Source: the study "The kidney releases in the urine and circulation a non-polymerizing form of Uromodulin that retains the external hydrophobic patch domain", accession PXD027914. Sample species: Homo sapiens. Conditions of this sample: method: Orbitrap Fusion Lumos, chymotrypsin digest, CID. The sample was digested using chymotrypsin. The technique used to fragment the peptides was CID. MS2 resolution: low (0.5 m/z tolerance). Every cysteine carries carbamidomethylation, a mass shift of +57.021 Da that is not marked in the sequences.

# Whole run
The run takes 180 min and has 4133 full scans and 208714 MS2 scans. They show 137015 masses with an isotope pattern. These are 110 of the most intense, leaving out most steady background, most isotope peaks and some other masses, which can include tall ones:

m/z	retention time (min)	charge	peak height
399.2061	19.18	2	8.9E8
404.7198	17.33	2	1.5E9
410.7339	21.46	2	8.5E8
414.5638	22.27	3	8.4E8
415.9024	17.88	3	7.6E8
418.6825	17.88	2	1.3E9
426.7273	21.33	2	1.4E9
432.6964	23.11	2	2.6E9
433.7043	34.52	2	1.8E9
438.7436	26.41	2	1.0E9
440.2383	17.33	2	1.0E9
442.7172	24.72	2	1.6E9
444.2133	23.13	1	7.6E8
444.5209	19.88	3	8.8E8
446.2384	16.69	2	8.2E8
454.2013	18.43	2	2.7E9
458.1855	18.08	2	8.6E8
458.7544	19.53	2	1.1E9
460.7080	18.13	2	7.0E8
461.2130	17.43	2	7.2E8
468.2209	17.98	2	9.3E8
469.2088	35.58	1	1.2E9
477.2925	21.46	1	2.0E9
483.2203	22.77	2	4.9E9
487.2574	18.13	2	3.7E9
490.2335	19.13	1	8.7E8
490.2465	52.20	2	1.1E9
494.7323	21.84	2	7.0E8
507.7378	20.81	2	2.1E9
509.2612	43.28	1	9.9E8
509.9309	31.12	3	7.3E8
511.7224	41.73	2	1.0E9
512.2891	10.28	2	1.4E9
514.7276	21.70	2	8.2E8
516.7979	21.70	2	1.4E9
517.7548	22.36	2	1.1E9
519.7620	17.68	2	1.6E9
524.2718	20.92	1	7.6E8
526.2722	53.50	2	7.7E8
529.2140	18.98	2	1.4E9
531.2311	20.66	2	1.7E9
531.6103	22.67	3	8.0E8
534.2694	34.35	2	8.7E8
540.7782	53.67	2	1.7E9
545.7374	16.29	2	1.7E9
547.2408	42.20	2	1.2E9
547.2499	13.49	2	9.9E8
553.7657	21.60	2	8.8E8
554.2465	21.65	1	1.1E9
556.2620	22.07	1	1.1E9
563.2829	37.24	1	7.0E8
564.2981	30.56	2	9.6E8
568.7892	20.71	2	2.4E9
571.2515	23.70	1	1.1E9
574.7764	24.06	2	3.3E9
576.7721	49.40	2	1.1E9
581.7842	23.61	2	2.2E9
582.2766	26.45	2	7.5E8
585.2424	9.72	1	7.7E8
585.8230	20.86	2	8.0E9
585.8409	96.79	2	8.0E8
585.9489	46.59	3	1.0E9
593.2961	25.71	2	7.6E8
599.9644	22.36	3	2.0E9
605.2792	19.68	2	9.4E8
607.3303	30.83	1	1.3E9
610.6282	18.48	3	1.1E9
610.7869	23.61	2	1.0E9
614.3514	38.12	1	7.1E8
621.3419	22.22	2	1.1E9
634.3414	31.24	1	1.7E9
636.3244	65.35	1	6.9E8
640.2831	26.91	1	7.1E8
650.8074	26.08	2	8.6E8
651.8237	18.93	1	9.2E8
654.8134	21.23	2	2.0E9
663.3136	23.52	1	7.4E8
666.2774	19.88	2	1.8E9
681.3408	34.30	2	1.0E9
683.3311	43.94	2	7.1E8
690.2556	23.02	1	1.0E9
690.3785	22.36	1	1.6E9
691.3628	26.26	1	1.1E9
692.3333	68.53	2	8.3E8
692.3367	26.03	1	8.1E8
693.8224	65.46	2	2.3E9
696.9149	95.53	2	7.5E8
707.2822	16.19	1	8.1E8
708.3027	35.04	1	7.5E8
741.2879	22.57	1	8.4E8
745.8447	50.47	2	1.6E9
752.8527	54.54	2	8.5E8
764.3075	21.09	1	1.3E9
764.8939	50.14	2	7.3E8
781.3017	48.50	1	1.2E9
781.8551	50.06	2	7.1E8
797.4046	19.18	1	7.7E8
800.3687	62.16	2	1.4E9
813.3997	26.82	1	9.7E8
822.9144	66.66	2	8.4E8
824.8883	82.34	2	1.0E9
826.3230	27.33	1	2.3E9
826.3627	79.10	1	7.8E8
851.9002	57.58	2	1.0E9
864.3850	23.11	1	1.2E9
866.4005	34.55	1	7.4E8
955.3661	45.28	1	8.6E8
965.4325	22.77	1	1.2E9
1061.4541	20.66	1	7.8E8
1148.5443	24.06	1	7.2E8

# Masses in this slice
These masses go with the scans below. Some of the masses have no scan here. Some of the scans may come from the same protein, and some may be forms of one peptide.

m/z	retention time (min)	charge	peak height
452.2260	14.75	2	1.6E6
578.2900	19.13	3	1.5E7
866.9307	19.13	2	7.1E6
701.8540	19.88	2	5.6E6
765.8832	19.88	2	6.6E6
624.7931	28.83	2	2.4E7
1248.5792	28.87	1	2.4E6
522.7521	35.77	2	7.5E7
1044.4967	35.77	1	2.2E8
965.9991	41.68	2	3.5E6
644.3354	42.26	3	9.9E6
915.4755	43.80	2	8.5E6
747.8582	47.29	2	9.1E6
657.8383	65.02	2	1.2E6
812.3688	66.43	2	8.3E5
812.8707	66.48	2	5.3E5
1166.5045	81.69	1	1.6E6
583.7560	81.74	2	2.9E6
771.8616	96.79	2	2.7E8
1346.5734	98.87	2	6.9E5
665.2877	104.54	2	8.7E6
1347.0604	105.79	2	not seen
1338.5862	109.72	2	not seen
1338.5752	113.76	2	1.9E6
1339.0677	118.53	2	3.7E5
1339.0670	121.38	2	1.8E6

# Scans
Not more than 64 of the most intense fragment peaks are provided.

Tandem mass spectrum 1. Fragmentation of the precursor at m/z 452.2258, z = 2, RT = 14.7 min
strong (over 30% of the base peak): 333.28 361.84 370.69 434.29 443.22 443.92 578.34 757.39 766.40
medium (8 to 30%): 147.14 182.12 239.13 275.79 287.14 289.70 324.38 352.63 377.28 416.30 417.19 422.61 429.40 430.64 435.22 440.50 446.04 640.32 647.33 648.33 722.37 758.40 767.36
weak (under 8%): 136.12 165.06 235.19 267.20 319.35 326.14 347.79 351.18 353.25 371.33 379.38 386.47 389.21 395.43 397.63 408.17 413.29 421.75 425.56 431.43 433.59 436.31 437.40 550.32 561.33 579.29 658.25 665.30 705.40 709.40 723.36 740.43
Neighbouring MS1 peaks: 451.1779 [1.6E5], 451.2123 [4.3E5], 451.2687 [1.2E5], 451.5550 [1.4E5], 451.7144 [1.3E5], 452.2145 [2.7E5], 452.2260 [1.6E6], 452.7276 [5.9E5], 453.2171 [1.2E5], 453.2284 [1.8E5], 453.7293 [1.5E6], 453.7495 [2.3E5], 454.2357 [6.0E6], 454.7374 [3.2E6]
Potential peptides:
1. HGRGGISGY - 99%
Peak assignments: precursor-H2O++ (443.22), y8 (766.40), b3-H2O or b7++ (333.28), b8++ (361.84), b6 (578.34), y1 (182.12), b8 (722.37), b7-H2O (647.33), b6++ (289.70), y8 isotope (767.36), y2 (239.13), y3 (326.14), a6 (550.32), b6-NH3 (561.33), imm. Y (136.12), b6 isotope (579.29), y7 (709.40), b3 (351.18), b7 (665.30), b4 (408.17), b8 isotope (723.36), b8-NH3 (705.40)

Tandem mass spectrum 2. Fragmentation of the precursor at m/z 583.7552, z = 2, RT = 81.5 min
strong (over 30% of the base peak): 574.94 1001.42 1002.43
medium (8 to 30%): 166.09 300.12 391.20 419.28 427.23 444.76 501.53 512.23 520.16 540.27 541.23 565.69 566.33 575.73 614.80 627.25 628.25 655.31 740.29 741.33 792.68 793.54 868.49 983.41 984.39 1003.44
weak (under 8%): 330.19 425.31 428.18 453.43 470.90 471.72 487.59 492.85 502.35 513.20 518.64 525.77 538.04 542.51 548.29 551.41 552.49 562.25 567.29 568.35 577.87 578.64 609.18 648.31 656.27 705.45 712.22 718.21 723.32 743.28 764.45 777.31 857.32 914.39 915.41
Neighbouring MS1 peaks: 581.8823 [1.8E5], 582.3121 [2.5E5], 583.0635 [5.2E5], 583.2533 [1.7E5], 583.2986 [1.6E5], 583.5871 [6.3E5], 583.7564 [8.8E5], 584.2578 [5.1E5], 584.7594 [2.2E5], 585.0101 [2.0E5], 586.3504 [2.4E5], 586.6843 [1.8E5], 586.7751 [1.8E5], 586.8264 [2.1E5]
Potential peptides:
1. TPPMLDSDGSF - 99%
Peak assignments: precursor-H2O++ (574.94), b10 (1001.42), b5 (540.27), y6 (627.25), y7 (740.29), b4 (427.23), b6 (655.31), y1 (166.09), b10-H2O (983.41), y5 (512.23), b9 (914.39), y4 (425.31), b8 (857.32), y6-H2O (609.18)

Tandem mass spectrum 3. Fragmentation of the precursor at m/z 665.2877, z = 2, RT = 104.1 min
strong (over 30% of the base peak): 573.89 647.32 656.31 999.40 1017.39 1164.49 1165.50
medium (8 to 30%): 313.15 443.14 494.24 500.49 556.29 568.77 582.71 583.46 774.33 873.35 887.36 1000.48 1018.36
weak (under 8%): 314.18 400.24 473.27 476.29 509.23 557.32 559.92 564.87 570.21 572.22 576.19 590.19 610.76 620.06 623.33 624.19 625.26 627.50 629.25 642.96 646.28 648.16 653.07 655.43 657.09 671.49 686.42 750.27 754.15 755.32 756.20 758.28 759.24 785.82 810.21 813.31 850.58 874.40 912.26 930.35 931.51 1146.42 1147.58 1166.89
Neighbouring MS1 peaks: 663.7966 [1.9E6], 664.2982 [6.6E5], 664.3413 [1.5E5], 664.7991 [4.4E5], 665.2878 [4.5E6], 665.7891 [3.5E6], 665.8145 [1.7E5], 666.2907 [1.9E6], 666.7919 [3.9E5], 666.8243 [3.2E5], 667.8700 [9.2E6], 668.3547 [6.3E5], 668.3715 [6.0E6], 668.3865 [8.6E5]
Potential peptides:
1. TPPM[Oxidation]LDSDGSFF - 98%
Peak assignments: b11 (1164.49), precursor-H2O++ (656.31), b10 (1017.39), b11 isotope (1165.50), b10-H2O (999.40), y2 (313.15), b10 isotope (1018.36), y7 (774.33), b4 (443.14), y8 (887.36), b5 (556.29), b10-H2O isotope (1000.48), b8 (873.35), b7 (758.28), b9 (930.35), b11-H2O (1146.42), y5 (572.22), b9 isotope (931.51), b8 isotope (874.40), y3 (400.24), y7-H2O (756.20), b5 isotope (557.32), b7 isotope (759.24), b11-H2O isotope (1147.58)

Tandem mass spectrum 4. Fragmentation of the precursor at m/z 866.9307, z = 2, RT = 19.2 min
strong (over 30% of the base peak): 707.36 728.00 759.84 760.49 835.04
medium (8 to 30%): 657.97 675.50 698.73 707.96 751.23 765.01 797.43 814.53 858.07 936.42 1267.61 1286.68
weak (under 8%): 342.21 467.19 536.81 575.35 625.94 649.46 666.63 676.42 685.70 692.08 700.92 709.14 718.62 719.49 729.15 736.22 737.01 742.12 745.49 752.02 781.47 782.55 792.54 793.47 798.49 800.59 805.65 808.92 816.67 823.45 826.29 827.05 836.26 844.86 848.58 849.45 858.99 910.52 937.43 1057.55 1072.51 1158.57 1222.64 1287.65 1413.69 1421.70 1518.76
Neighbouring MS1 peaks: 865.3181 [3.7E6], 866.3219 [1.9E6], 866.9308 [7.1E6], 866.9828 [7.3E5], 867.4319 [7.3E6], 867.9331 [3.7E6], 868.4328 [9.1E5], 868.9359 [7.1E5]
Potential peptides:
1. TLPPSREEM[Oxidation]TKNQVS - 99%
Peak assignments: y13++ (759.84), b14++ (814.53), precursor-H2O++ (858.07), b11 (1286.68), b13++ (765.01), b8 (910.52), b9 (1057.55), b10 (1158.57), y13 (1518.76), y7 (823.45), y5 (575.35), y12 (1421.70), b11 isotope (1287.65), b7 (781.47)

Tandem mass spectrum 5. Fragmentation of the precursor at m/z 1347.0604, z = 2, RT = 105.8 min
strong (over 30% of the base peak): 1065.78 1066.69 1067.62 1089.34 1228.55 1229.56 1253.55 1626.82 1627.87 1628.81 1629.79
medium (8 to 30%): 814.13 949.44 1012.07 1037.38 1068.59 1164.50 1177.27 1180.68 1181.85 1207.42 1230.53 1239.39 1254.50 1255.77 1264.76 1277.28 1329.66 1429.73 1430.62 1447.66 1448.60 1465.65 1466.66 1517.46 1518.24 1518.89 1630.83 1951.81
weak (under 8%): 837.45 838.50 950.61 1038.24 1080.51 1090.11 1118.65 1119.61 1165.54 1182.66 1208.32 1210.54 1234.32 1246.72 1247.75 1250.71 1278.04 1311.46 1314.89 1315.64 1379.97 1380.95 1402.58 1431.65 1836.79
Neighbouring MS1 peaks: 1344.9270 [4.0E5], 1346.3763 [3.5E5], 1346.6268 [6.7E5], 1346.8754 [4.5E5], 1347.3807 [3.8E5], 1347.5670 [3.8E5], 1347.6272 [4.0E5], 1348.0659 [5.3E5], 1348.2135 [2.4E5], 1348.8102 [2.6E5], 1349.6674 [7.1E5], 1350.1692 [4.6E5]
Potential peptides:
1. ESNGQPEN[Deamidated]N[Deamidated]YKTTPPM[Oxidation]LDSDGSFF - 55%
2. ESN[Deamidated]GQPENN[Deamidated]YKTTPPM[Oxidation]LDSDGSFF - 20%
3. ESN[Deamidated]GQPEN[Deamidated]NYKTTPPM[Oxidation]LDSDGSFF - 5%
4. none of these - 20%
Localization is not certain.
Peak assignments under the best match: y11 (1228.55), y11 isotope (1229.56), y19++ (1089.34), b13 (1465.65), b13-H2O (1447.66), b13 isotope (1466.66), y13 (1430.62), y22++ (1239.39), y12 (1329.66), b23++ (1264.76), y17 (1951.81), y13 isotope (1431.65), y11-H2O (1210.54), b11-NH3 (1246.72), y16 (1836.79), y12-H2O (1311.46), y19-H2O++ (1080.51)

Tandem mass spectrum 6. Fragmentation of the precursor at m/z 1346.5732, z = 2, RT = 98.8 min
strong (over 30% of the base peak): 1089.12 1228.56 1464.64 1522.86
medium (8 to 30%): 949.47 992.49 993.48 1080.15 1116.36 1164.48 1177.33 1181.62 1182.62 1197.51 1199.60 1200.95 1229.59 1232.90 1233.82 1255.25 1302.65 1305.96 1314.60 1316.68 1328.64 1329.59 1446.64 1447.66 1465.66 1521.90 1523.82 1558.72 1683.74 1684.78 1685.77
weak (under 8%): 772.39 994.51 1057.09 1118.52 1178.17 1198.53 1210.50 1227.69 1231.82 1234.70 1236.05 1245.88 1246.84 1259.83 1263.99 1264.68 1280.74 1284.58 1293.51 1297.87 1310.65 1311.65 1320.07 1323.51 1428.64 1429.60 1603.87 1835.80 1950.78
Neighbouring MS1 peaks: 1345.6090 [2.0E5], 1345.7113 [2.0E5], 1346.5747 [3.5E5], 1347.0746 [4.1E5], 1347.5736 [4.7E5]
Potential peptides:
1. ESNGQPEN[Deamidated]NYKTTPPM[Oxidation]LDSDGSFF - 65%
2. ESNGQPENN[Deamidated]YKTTPPM[Oxidation]LDSDGSFF - 20%
3. none of these - 15%
Localization is not certain.
Peak assignments under the best match: y11 (1228.56), y19++ (1089.12), b13 (1464.64), b13-H2O (1446.64), y11 isotope (1229.59), y21++ or b22-H2O++ (1181.62), b13 isotope (1465.66), y19-H2O++ (1080.15), b10-H2O (1116.36), y14 (1558.72), y11-H2O (1210.50), y17 (1950.78), y16 (1835.80), b20++ (1118.52)

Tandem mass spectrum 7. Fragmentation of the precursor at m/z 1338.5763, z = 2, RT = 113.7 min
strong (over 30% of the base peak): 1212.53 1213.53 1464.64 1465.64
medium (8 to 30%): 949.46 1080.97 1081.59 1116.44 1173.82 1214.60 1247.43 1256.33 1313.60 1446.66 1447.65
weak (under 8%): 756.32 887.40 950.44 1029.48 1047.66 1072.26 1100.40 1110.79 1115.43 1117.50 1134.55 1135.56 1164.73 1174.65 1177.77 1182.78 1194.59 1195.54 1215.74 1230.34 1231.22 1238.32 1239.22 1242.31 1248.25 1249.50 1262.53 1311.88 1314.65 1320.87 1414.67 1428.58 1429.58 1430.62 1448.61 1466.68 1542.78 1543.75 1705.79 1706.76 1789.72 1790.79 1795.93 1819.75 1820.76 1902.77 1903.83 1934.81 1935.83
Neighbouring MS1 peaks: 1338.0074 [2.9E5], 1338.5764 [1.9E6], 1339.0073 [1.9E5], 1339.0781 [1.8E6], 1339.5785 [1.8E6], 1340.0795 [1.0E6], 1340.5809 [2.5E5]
Compared with scan 3, the neutral mass is about 1346.58 Da heavier. The peaks in common include scan 3's y8. Moved by the same mass: that scan's b4 to 1789.72 (b16 here), b5 to 1902.77 (b17 here).
Potential peptides:
1. ESNGQPEN[Deamidated]NYKTTPPMLDSDGSFF - 50%
2. ESNGQPENN[Deamidated]YKTTPPMLDSDGSFF - 30%
3. ESN[Deamidated]GQPENNYKTTPPMLDSDGSFF - 15%
Localization is not certain.
Peak assignments under the best match: y11 (1212.53), y11 isotope (1213.53), b13 (1464.64), b13 isotope (1465.64), b13-H2O (1446.66), y19++ (1080.97), b23++ (1256.33), b10-H2O (1116.44), y21++ (1173.82), y12 (1313.60), y14 (1542.78), y13 (1414.67), y7-H2O (756.32), y11-H2O (1194.59), y15 (1705.79), y12 isotope (1314.65), y10 (1115.43), y8 (887.40), y15 isotope (1706.76), b17 isotope (1903.83), b10 (1134.55), y17 isotope (1935.83), b17 (1902.77), y17 (1934.81), b16 isotope (1790.79), y16 (1819.75), b16 (1789.72), b10 isotope (1135.56), b11 (1262.53)

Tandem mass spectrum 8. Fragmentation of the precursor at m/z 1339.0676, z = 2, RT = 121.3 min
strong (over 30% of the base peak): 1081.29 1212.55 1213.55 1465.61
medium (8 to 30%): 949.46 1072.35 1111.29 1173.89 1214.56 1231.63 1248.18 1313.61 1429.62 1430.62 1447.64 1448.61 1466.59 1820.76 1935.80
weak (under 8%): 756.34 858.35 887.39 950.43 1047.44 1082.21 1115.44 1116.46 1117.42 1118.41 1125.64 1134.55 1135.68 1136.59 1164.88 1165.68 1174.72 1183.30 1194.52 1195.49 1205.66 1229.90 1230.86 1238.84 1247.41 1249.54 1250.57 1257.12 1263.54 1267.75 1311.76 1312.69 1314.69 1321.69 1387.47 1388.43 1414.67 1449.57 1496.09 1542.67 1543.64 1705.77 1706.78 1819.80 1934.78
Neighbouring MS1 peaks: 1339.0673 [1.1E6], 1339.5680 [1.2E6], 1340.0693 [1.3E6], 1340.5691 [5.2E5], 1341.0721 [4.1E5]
Potential peptides:
1. ESN[Deamidated]GQPEN[Deamidated]NYKTTPPMLDSDGSFF - 60%
2. ESNGQ[Deamidated]PEN[Deamidated]NYKTTPPMLDSDGSFF - 10%
3. ESN[Deamidated]GQPENN[Deamidated]YKTTPPMLDSDGSFF - 5%
4. ESNGQPEN[Deamidated]N[Deamidated]YKTTPPMLDSDGSFF - 5%
5. none of these - 20%
Localization is not certain.
Peak assignments under the best match: y11 (1212.55), y11 isotope (1213.55), y19++ (1081.29), b13 (1465.61), b13-H2O (1447.64), b13 isotope (1466.59), y21++ or b22-H2O++ (1173.89), y17 isotope (1935.80), b20++ (1111.29), y12 (1313.61), y7-H2O (756.34), y17 (1934.78), y16 (1819.80), y11-H2O (1194.52), y10 (1115.44), b10-H2O (1117.42), y12 isotope (1314.69), y15 (1705.77), y14 isotope (1543.64), y15 isotope (1706.78), y14 (1542.67), b8 (858.35), y10 isotope (1116.46), y8 (887.39), b11 (1263.54), y13 (1414.67)

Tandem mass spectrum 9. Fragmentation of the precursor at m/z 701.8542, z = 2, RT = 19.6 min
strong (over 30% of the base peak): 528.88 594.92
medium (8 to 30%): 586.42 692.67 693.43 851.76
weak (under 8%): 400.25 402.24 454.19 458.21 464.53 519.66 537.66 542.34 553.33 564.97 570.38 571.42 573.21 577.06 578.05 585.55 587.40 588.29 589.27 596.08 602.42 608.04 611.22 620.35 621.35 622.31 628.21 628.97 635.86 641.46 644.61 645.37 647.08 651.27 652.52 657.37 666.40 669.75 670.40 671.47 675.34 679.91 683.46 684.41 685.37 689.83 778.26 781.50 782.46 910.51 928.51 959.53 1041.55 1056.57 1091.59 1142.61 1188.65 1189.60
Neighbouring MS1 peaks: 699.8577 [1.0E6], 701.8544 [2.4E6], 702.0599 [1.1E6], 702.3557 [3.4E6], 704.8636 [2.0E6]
Compared with scan 4, this peptide measures about 330.15 Da lighter. The peaks in common include scan 4's b8. Shifted by that mass, divided by the ion's charge: scan 4's y12 to 1091.59 (y9 here), y13 to 1188.65 (y10 here), y13++ to 594.92 (y10++ here).
Potential peptides:
1. TLPPSREEMTKN - 99%
Peak assignments: y10++ (594.92), precursor-H2O++ (692.67), y10 (1188.65), y9 (1091.59), b10 (1142.61), b8 (910.51), b9 (1041.55), y10 isotope (1189.60)

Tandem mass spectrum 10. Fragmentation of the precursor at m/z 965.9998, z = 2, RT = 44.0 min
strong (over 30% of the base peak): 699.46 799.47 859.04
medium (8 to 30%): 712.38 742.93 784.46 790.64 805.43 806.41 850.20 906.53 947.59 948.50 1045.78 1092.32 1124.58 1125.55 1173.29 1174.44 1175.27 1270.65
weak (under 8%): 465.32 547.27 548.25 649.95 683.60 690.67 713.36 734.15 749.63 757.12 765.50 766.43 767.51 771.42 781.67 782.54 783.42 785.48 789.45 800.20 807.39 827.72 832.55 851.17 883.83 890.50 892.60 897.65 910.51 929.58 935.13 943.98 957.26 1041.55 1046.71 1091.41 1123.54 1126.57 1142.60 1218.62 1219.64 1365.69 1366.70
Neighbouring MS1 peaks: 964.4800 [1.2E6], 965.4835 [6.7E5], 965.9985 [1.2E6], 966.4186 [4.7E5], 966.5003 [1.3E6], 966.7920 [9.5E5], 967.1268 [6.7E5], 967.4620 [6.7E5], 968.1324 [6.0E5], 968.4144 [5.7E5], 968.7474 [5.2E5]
Compared with scan 9, this peptide measures about 528.29 Da heavier. Recurring here: that scan's b8, b9 and b10. Shifted by that mass, divided by the ion's charge: scan 9's y10++ to 859.04 (y15++ here).
Potential peptides:
1. TLPPSREEMTKNQVSLT - 99%
Peak assignments: y15++ (859.04), b15++ or y15-H2O++ (850.20), b14++ (806.41), b10-NH3 (1125.55), b10-H2O (1124.58), b11 (1270.65), b16++ or y16-H2O++ (906.53), b8 (910.51), b10 (1142.60), b9 (1041.55), b10-NH3 isotope (1126.57), y5 (547.27), y7-H2O (771.42), y8 (890.50), y7 (789.45)

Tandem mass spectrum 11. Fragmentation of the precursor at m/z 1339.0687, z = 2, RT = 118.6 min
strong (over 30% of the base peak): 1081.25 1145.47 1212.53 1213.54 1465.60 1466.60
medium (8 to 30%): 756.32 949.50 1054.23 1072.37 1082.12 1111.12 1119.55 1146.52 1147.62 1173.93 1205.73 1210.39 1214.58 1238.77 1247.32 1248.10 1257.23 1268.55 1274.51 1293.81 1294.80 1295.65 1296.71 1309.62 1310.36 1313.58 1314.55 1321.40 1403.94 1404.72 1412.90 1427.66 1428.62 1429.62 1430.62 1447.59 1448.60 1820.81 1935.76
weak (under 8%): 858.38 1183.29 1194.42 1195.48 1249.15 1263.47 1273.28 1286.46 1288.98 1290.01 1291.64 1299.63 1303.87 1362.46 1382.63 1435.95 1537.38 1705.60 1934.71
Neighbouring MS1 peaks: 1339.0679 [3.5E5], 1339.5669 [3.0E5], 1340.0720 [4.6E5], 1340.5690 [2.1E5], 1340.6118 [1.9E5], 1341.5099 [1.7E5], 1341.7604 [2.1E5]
Potential peptides:
1. ESNGQPEN[Deamidated]N[Deamidated]YKTTPPMLDSDGSFF - 40%
2. ESN[Deamidated]GQPENN[Deamidated]YKTTPPMLDSDGSFF - 25%
3. ESN[Deamidated]GQPEN[Deamidated]NYKTTPPMLDSDGSFF - 15%
4. ESNGQ[Deamidated]PENN[Deamidated]YKTTPPMLDSDGSFF - 5%
5. none of these - 15%
Localization is not certain.
Peak assignments under the best match: y11 (1212.53), y19++ (1081.25), y11 isotope (1213.54), b13 (1465.60), y20++ (1145.47), b13 isotope (1466.60), b13-H2O (1447.59), y21++ or b22-H2O++ (1173.93), y17 (1935.76), b20++ (1111.12), y16 (1820.81), y12 (1313.58), y7-H2O (756.32), y23++ (1274.51), y12 isotope (1314.55), y11-NH3 (1195.48), y15 (1705.60), b11 (1263.47), y11-H2O (1194.42)

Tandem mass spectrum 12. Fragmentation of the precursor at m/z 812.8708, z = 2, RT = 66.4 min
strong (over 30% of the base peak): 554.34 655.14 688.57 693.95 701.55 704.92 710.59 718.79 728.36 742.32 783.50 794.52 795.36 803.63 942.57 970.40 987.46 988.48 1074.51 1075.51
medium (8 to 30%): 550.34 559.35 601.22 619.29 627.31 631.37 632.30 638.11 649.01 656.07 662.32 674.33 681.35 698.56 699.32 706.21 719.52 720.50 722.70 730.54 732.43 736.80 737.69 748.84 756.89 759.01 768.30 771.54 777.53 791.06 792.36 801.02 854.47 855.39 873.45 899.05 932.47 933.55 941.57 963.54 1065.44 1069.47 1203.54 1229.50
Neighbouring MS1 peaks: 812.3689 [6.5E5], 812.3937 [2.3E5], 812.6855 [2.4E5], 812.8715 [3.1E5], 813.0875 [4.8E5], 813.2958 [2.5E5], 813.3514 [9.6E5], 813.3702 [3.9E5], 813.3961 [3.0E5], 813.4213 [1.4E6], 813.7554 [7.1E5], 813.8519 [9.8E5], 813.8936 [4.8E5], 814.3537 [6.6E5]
Potential peptides:
1. TFTAESPSEDPTRW with an M+1 precursor - 99%
Peak assignments: precursor-H2O++ (803.63), y8 (987.46), y9 (1074.51), b13++ (710.59), y9 isotope (1075.51), y12++ (688.57), y8 isotope (988.48), y4 (559.35), y5 (674.33), b10 (1065.44), b9-H2O (932.47), y7-NH3 (873.45), b6-H2O (619.29), y10 (1203.54), b5 (550.34)

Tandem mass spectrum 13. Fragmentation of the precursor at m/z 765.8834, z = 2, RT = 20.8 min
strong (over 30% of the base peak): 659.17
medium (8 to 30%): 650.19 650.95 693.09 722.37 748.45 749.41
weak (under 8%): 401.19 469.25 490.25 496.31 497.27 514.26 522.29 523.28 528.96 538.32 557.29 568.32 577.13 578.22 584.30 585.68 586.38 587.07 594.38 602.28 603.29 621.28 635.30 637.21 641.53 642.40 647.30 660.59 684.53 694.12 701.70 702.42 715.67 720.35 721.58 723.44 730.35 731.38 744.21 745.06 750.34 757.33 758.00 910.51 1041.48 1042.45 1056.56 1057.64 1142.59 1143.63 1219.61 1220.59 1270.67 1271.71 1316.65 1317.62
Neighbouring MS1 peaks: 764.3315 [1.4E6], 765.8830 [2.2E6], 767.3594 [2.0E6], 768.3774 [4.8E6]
Compared with scan 9, the neutral mass is about 128.06 Da heavier. The two peak together, so the shorter may have broken off the longer in the ion source. Shared peaks include that scan's b9. Moved by the same mass, divided by the ion's charge: scan 9's b10 to 1270.67 (b11 here), y10 to 1316.65 (y11 here), y10++ to 659.17 (y11++ here).
Potential peptides:
1. TLPPSREEMTKNQ - 99%
Peak assignments: y11++ (659.17), y11-H2O++ or y11-NH3++ (650.19), b12++ (693.09), y5-H2O (603.29), b11 (1270.67), b11 isotope (1271.71), y11 (1316.65), b9 (1041.48), b9 isotope (1042.45)

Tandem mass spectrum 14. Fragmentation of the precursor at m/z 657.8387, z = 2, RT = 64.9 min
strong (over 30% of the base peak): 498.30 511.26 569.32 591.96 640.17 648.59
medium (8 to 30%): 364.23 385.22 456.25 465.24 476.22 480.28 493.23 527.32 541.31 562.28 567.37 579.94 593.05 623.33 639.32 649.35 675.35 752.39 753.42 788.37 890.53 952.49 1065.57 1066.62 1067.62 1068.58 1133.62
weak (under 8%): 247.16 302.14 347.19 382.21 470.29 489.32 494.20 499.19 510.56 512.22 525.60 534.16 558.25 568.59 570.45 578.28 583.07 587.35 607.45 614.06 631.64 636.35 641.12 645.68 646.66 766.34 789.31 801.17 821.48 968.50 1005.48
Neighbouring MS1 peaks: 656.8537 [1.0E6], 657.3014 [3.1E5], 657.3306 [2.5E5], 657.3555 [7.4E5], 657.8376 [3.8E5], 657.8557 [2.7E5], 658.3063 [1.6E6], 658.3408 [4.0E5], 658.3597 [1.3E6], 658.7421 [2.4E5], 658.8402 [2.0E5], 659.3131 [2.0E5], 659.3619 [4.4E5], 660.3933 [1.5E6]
Potential peptides:
1. GVQEIIIHDQY - 99%
Peak assignments: precursor-H2O++ (648.59), b10++ (567.37), b6-NH3 (623.33), b8 (890.53), b7 (753.42), b5 (527.32), y6 (788.37), y4 (562.28), y9++ (579.94), b10 (1133.62), y5 (675.35), y6 isotope (789.31), b9 (1005.48)

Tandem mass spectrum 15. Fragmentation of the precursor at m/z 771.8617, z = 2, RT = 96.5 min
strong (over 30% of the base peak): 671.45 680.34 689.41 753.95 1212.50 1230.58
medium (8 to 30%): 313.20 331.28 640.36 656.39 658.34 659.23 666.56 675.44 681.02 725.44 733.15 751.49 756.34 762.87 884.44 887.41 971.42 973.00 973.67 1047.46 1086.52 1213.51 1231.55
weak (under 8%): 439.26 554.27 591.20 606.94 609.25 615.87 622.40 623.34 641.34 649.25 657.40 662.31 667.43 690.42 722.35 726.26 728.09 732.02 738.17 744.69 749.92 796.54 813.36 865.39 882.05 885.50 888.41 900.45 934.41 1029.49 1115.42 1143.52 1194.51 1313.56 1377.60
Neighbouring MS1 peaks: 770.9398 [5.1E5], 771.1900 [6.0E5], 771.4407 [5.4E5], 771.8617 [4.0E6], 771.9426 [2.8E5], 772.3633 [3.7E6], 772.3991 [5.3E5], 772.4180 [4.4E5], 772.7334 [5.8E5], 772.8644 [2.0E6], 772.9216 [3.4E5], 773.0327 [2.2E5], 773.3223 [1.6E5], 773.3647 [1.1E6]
Compared with scan 3, this peptide measures about 213.15 Da heavier. Shared peaks include scan 3's y8. Shifted by that mass: scan 3's b4 to 656.39 (b6 here), b7 to 971.42 (b9 here), b8 to 1086.52 (b10 here), b9 to 1143.52 (b11 here), b10 to 1230.58 (b12 here).
Potential peptides:
1. KTTPPMLDSDGSFF - 99%
Peak assignments: b13++ (689.41), y11 (1212.50), b13-H2O++ (680.34), b12 (1230.58), b8 (884.44), precursor-H2O++ (762.87), b3 (331.28), y8 (887.41), y2 or b3-H2O (313.20), b6 (656.39), y6 (659.23), b7-H2O (751.49), b12 isotope (1231.55), b10 (1086.52), y7-H2O (756.34), b9 (971.42), y12 (1313.56), b13 (1377.60), y11-H2O (1194.51), y10 (1115.42), b11 (1143.52), b6 isotope (657.40), y8 isotope (888.41), b8 isotope (885.50), y5-H2O (554.27), y4-H2O (439.26)

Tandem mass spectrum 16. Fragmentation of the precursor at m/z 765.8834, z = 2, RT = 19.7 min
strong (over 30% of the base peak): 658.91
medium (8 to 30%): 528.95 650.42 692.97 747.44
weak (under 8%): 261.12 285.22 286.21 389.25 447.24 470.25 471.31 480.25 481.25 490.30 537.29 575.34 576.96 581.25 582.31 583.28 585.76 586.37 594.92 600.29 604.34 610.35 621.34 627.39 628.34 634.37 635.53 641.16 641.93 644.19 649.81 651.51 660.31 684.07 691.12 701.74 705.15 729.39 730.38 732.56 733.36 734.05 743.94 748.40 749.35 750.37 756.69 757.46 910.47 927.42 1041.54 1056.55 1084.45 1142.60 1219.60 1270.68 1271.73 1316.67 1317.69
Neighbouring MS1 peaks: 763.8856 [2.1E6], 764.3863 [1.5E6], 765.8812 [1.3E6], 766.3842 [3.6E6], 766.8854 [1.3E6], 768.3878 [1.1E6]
Same precursor as scan 13. The peaks in common include that scan's b9, b11, b12++, y11 and y11++.
Potential peptides:
1. TLPPSREEMTKNQ - 99%
Peak assignments: y11++ (658.91), b12++ (692.97), b11 (1270.68), y11 (1316.67), b9 (1041.54), y11-H2O++ (649.81), y10 (1219.60), b8 (910.47), b10 (1142.60), b11 isotope (1271.73), y11 isotope (1317.69)

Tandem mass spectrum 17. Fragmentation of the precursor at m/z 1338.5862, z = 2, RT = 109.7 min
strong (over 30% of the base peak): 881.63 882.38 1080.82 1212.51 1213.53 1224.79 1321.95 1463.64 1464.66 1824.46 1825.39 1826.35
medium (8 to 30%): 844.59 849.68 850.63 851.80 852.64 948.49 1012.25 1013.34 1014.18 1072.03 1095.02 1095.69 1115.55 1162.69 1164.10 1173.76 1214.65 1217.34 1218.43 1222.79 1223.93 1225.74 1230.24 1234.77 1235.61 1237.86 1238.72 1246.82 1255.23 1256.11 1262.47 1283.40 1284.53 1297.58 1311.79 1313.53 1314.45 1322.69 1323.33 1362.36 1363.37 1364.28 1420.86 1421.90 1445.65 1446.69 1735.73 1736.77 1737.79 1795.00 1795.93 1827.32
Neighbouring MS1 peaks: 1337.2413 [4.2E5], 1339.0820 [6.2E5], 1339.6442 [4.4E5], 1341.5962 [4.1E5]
Potential peptides:
1. ESNGQPENNYKTTPPMLDSDGSFF with an M+1 precursor - 90%
Peak assignments: y11 (1212.51), y11 isotope (1213.53), y19++ (1080.82), b13 (1463.64), b13 isotope (1464.66), b13-NH3 (1446.69), b13-H2O (1445.65), y12 (1313.53), y12 isotope (1314.45), y22++ (1230.24), y10 or b10-H2O (1115.55)

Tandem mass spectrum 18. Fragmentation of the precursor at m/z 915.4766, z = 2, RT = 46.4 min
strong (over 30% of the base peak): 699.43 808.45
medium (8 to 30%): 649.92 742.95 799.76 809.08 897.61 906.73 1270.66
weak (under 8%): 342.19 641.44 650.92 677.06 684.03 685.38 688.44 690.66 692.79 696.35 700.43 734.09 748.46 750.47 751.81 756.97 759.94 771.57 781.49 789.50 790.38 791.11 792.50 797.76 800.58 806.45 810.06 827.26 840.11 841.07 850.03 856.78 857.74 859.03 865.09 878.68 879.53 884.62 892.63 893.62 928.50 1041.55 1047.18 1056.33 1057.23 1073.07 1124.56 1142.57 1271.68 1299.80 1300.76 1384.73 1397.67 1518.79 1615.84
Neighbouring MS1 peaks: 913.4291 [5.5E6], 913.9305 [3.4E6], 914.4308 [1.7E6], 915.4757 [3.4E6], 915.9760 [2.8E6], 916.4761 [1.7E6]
Compared with scan 10, the neutral mass is about 101.05 Da lighter. Recurring here: that scan's b9, b10, b11 and b14++. Moved by the same mass, divided by the ion's charge: scan 10's y7 to 688.44 (y6 here), y8 to 789.50 (y7 here), y15++ to 808.45 (y14++ here).
Potential peptides:
1. TLPPSREEMTKNQVSL - 99%
Peak assignments: y14++ (808.45), y14-H2O++ (799.76), b11 (1270.66), precursor-H2O++ (906.73), b9 (1041.55), b14++ (806.45), b10 (1142.57), y7 (789.50), b7 (781.49), y14 (1615.84), y6 (688.44), y13 (1518.79), y7 isotope (790.38), b12 (1384.73), b11 isotope (1271.68), b10-H2O (1124.56)

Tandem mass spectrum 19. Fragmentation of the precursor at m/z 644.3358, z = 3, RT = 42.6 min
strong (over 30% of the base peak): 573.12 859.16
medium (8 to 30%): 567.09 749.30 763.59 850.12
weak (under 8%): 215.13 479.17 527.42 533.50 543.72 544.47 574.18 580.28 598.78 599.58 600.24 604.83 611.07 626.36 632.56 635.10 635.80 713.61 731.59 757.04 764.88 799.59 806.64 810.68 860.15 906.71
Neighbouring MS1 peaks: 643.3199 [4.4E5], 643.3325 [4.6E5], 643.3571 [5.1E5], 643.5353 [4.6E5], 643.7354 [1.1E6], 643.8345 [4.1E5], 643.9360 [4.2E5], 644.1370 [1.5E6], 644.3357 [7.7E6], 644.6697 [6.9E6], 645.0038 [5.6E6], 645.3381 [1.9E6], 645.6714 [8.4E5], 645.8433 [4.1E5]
Potential peptides:
1. TLPPSREEMTKNQVSLT - 90%
Peak assignments: y15+++ (573.12), y15++ (859.16), b7-H2O (763.59), b15++ or y15-H2O++ (850.12), b14++ (806.64), y14++ (810.68)

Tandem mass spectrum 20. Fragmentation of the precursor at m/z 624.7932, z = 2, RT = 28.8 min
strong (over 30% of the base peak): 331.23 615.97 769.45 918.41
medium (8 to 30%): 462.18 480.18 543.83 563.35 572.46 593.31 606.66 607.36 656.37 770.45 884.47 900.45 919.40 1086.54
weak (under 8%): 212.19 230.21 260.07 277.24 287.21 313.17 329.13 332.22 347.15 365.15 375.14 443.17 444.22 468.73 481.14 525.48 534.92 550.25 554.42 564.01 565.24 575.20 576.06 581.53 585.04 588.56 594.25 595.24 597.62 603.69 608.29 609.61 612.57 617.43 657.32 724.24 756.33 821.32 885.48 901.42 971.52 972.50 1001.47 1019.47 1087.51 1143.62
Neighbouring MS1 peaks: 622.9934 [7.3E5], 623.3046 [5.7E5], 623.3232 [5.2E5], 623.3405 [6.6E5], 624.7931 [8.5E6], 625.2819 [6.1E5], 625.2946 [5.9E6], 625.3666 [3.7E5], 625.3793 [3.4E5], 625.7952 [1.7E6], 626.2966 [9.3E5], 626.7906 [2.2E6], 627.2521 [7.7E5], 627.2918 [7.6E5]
Relative to scan 15, this peptide measures about 294.14 Da lighter. Shared peaks include scan 15's b3, b6, b8, b9, b10 and b11. Shifted by that mass: that scan's y6 to 365.15 (y4 here), y8 to 593.31 (y6 here), y10 to 821.32 (y8 here), y11 to 918.41 (y9 here), y12 to 1019.47 (y10 here).
Potential peptides:
1. KTTPPMLDSDGS - 99%
Peak assignments: y9 (918.41), precursor-H2O++ (615.97), b7 (769.45), b3 (331.23), b11++ (572.46), y9 isotope (919.40), y5 (480.18), y6 (593.31), b6 (656.37), b8 (884.47), b10 (1086.54), y9-H2O (900.45), b7 isotope (770.45), y5-H2O (462.18), b11-H2O++ (563.35), b10++ (543.83), y8 (821.32), b3-H2O (313.17), y10-H2O (1001.47), y10 (1019.47), b9 (971.52), y6-H2O (575.20), y4-H2O (347.15), b6 isotope (657.32), b8 isotope (885.48), y4 (365.15), b10 isotope (1087.51), y5 isotope (481.14), y6 isotope (594.25), y3-H2O (260.07), y9-H2O isotope (901.42), b2-H2O (212.19), y7 (724.24), b2 (230.21), b11 (1143.62), y6-H2O isotope (576.06), b9 isotope (972.50)

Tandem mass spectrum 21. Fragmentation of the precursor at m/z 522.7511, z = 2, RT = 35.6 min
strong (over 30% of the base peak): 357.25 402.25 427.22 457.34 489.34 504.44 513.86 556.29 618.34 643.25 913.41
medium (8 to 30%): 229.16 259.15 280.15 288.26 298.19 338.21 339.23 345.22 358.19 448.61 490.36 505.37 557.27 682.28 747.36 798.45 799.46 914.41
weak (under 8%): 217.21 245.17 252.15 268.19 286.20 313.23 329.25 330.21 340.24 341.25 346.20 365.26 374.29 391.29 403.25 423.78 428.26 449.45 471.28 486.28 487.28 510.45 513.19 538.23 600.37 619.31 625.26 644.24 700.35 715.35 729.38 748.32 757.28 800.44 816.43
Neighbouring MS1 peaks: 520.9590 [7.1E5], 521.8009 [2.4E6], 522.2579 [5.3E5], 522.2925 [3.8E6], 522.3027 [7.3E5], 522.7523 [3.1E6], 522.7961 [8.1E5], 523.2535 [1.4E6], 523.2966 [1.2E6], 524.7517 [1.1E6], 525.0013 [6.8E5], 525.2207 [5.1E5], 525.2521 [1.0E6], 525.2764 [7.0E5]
Potential peptides:
1. [Gln->pyro-Glu]-QSVEESGGRL - 99%
Peak assignments: precursor-H2O++ (513.86), y5 (489.34), b9 (913.41), b5 (556.29), b9++ (457.34), y4 (402.25), y6 (618.34), b6 (643.25), b4 (427.22), b9 isotope (914.41), y3 (345.22), y5 isotope (490.36), y7 (747.36), b3 (298.19), b7-H2O (682.28), b3-H2O (280.15), b5 isotope (557.27), y2 (288.26), y6 isotope (619.31), b8 (757.28), b6-H2O (625.26), b5-H2O (538.23), b6 isotope (644.24), y8++ (423.78), y7++ (374.29), y4 isotope (403.25), b4 isotope (428.26), y5++ (245.17), y6-H2O (600.37), b7 (700.35), y5-H2O (471.28), y7 isotope (748.32)

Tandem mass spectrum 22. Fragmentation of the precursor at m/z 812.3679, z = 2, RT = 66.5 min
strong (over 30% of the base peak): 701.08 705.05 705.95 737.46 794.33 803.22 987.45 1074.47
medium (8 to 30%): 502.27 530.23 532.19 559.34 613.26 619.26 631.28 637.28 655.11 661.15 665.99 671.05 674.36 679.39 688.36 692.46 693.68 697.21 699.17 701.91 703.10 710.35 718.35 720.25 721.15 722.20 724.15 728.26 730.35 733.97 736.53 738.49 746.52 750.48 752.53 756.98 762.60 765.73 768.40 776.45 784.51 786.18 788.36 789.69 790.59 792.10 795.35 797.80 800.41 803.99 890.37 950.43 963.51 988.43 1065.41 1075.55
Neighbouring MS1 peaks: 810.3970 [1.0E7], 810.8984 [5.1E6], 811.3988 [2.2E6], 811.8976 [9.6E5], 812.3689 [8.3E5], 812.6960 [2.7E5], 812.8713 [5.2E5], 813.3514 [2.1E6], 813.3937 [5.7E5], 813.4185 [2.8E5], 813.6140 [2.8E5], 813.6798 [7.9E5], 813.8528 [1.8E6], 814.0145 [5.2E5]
Potential peptides:
1. TFTAESPSEDPTRW - 99%
Peak assignments: y8 (987.45), y9 (1074.47), y4 (559.34), y5 (674.36), y9 isotope (1075.55), y7 (890.37), b6 (637.28), b10 (1065.41), b9 (950.43), y8 isotope (988.43), b5-H2O (532.19), b6-H2O (619.26)

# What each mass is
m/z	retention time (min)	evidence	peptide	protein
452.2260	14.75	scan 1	HGRGGISGY	F11
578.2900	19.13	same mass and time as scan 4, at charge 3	TLPPSREEM[Oxidation]TKNQVS	IGHG2 (or a close relative)
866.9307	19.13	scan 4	TLPPSREEM[Oxidation]TKNQVS	IGHG2 (or a close relative)
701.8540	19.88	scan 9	TLPPSREEMTKN	IGHG2 (or a close relative)
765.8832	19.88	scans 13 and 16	TLPPSREEMTKNQ	IGHG2 (or a close relative)
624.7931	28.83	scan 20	KTTPPMLDSDGS	IGHG2
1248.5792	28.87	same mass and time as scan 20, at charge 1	KTTPPMLDSDGS	IGHG2
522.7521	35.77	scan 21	[Gln->pyro-Glu]-QSVEESGGRL	-
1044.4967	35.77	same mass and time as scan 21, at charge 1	[Gln->pyro-Glu]-QSVEESGGRL	-
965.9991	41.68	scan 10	TLPPSREEMTKNQVSLT	IGHG2 (or a close relative)
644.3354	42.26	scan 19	TLPPSREEMTKNQVSLT	IGHG2 (or a close relative)
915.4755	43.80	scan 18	TLPPSREEMTKNQVSL	IGHG2 (or a close relative)
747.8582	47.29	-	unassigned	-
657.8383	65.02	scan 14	GVQEIIIHDQY	F11
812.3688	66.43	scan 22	TFTAESPSEDPTRW	F11
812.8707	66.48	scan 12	TFTAESPSEDPTRW with an M+1 precursor	F11
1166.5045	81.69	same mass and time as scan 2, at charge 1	TPPMLDSDGSF	IGHG2 (or a close relative)
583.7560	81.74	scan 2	TPPMLDSDGSF	IGHG2 (or a close relative)
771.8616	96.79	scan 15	KTTPPMLDSDGSFF	IGHG2
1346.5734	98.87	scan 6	ESNGQPEN[Deamidated]NYKTTPPM[Oxidation]LDSDGSFF (uncertain)	IGHG2, if the peptide is right
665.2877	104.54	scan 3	TPPM[Oxidation]LDSDGSFF	IGHG2 (or a close relative)
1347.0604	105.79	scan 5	ESNGQPEN[Deamidated]N[Deamidated]YKTTPPM[Oxidation]LDSDGSFF (uncertain)	IGHG2, if the peptide is right
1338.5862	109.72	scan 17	ESNGQPENNYKTTPPMLDSDGSFF with an M+1 precursor	IGHG2
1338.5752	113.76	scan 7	ESNGQPEN[Deamidated]NYKTTPPMLDSDGSFF (site uncertain)	IGHG2
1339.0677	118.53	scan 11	ESNGQPEN[Deamidated]N[Deamidated]YKTTPPMLDSDGSFF (site uncertain)	IGHG2
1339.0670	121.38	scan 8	ESN[Deamidated]GQPEN[Deamidated]NYKTTPPMLDSDGSFF (uncertain)	IGHG2, if the peptide is right

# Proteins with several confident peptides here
- Scans 1, 12, 14 and 22: 3 peptides of Coagulation factor XI (F11, P03951). These scans cover residues 60-73, 361-369 and 462-472 of its 625 residues.
- Scans 2, 3, 4, 7, 9, 10, 11, 13, 15, 16, 17, 18, 19 and 20: 10 peptides of Immunoglobulin heavy constant gamma 2 (IGHG2, P01859). These scans cover residues 229-245 and 261-284 of its 395 residues. 7 of the peptides could also come from a close relative. Scans 5, 6 and 8 may belong here too.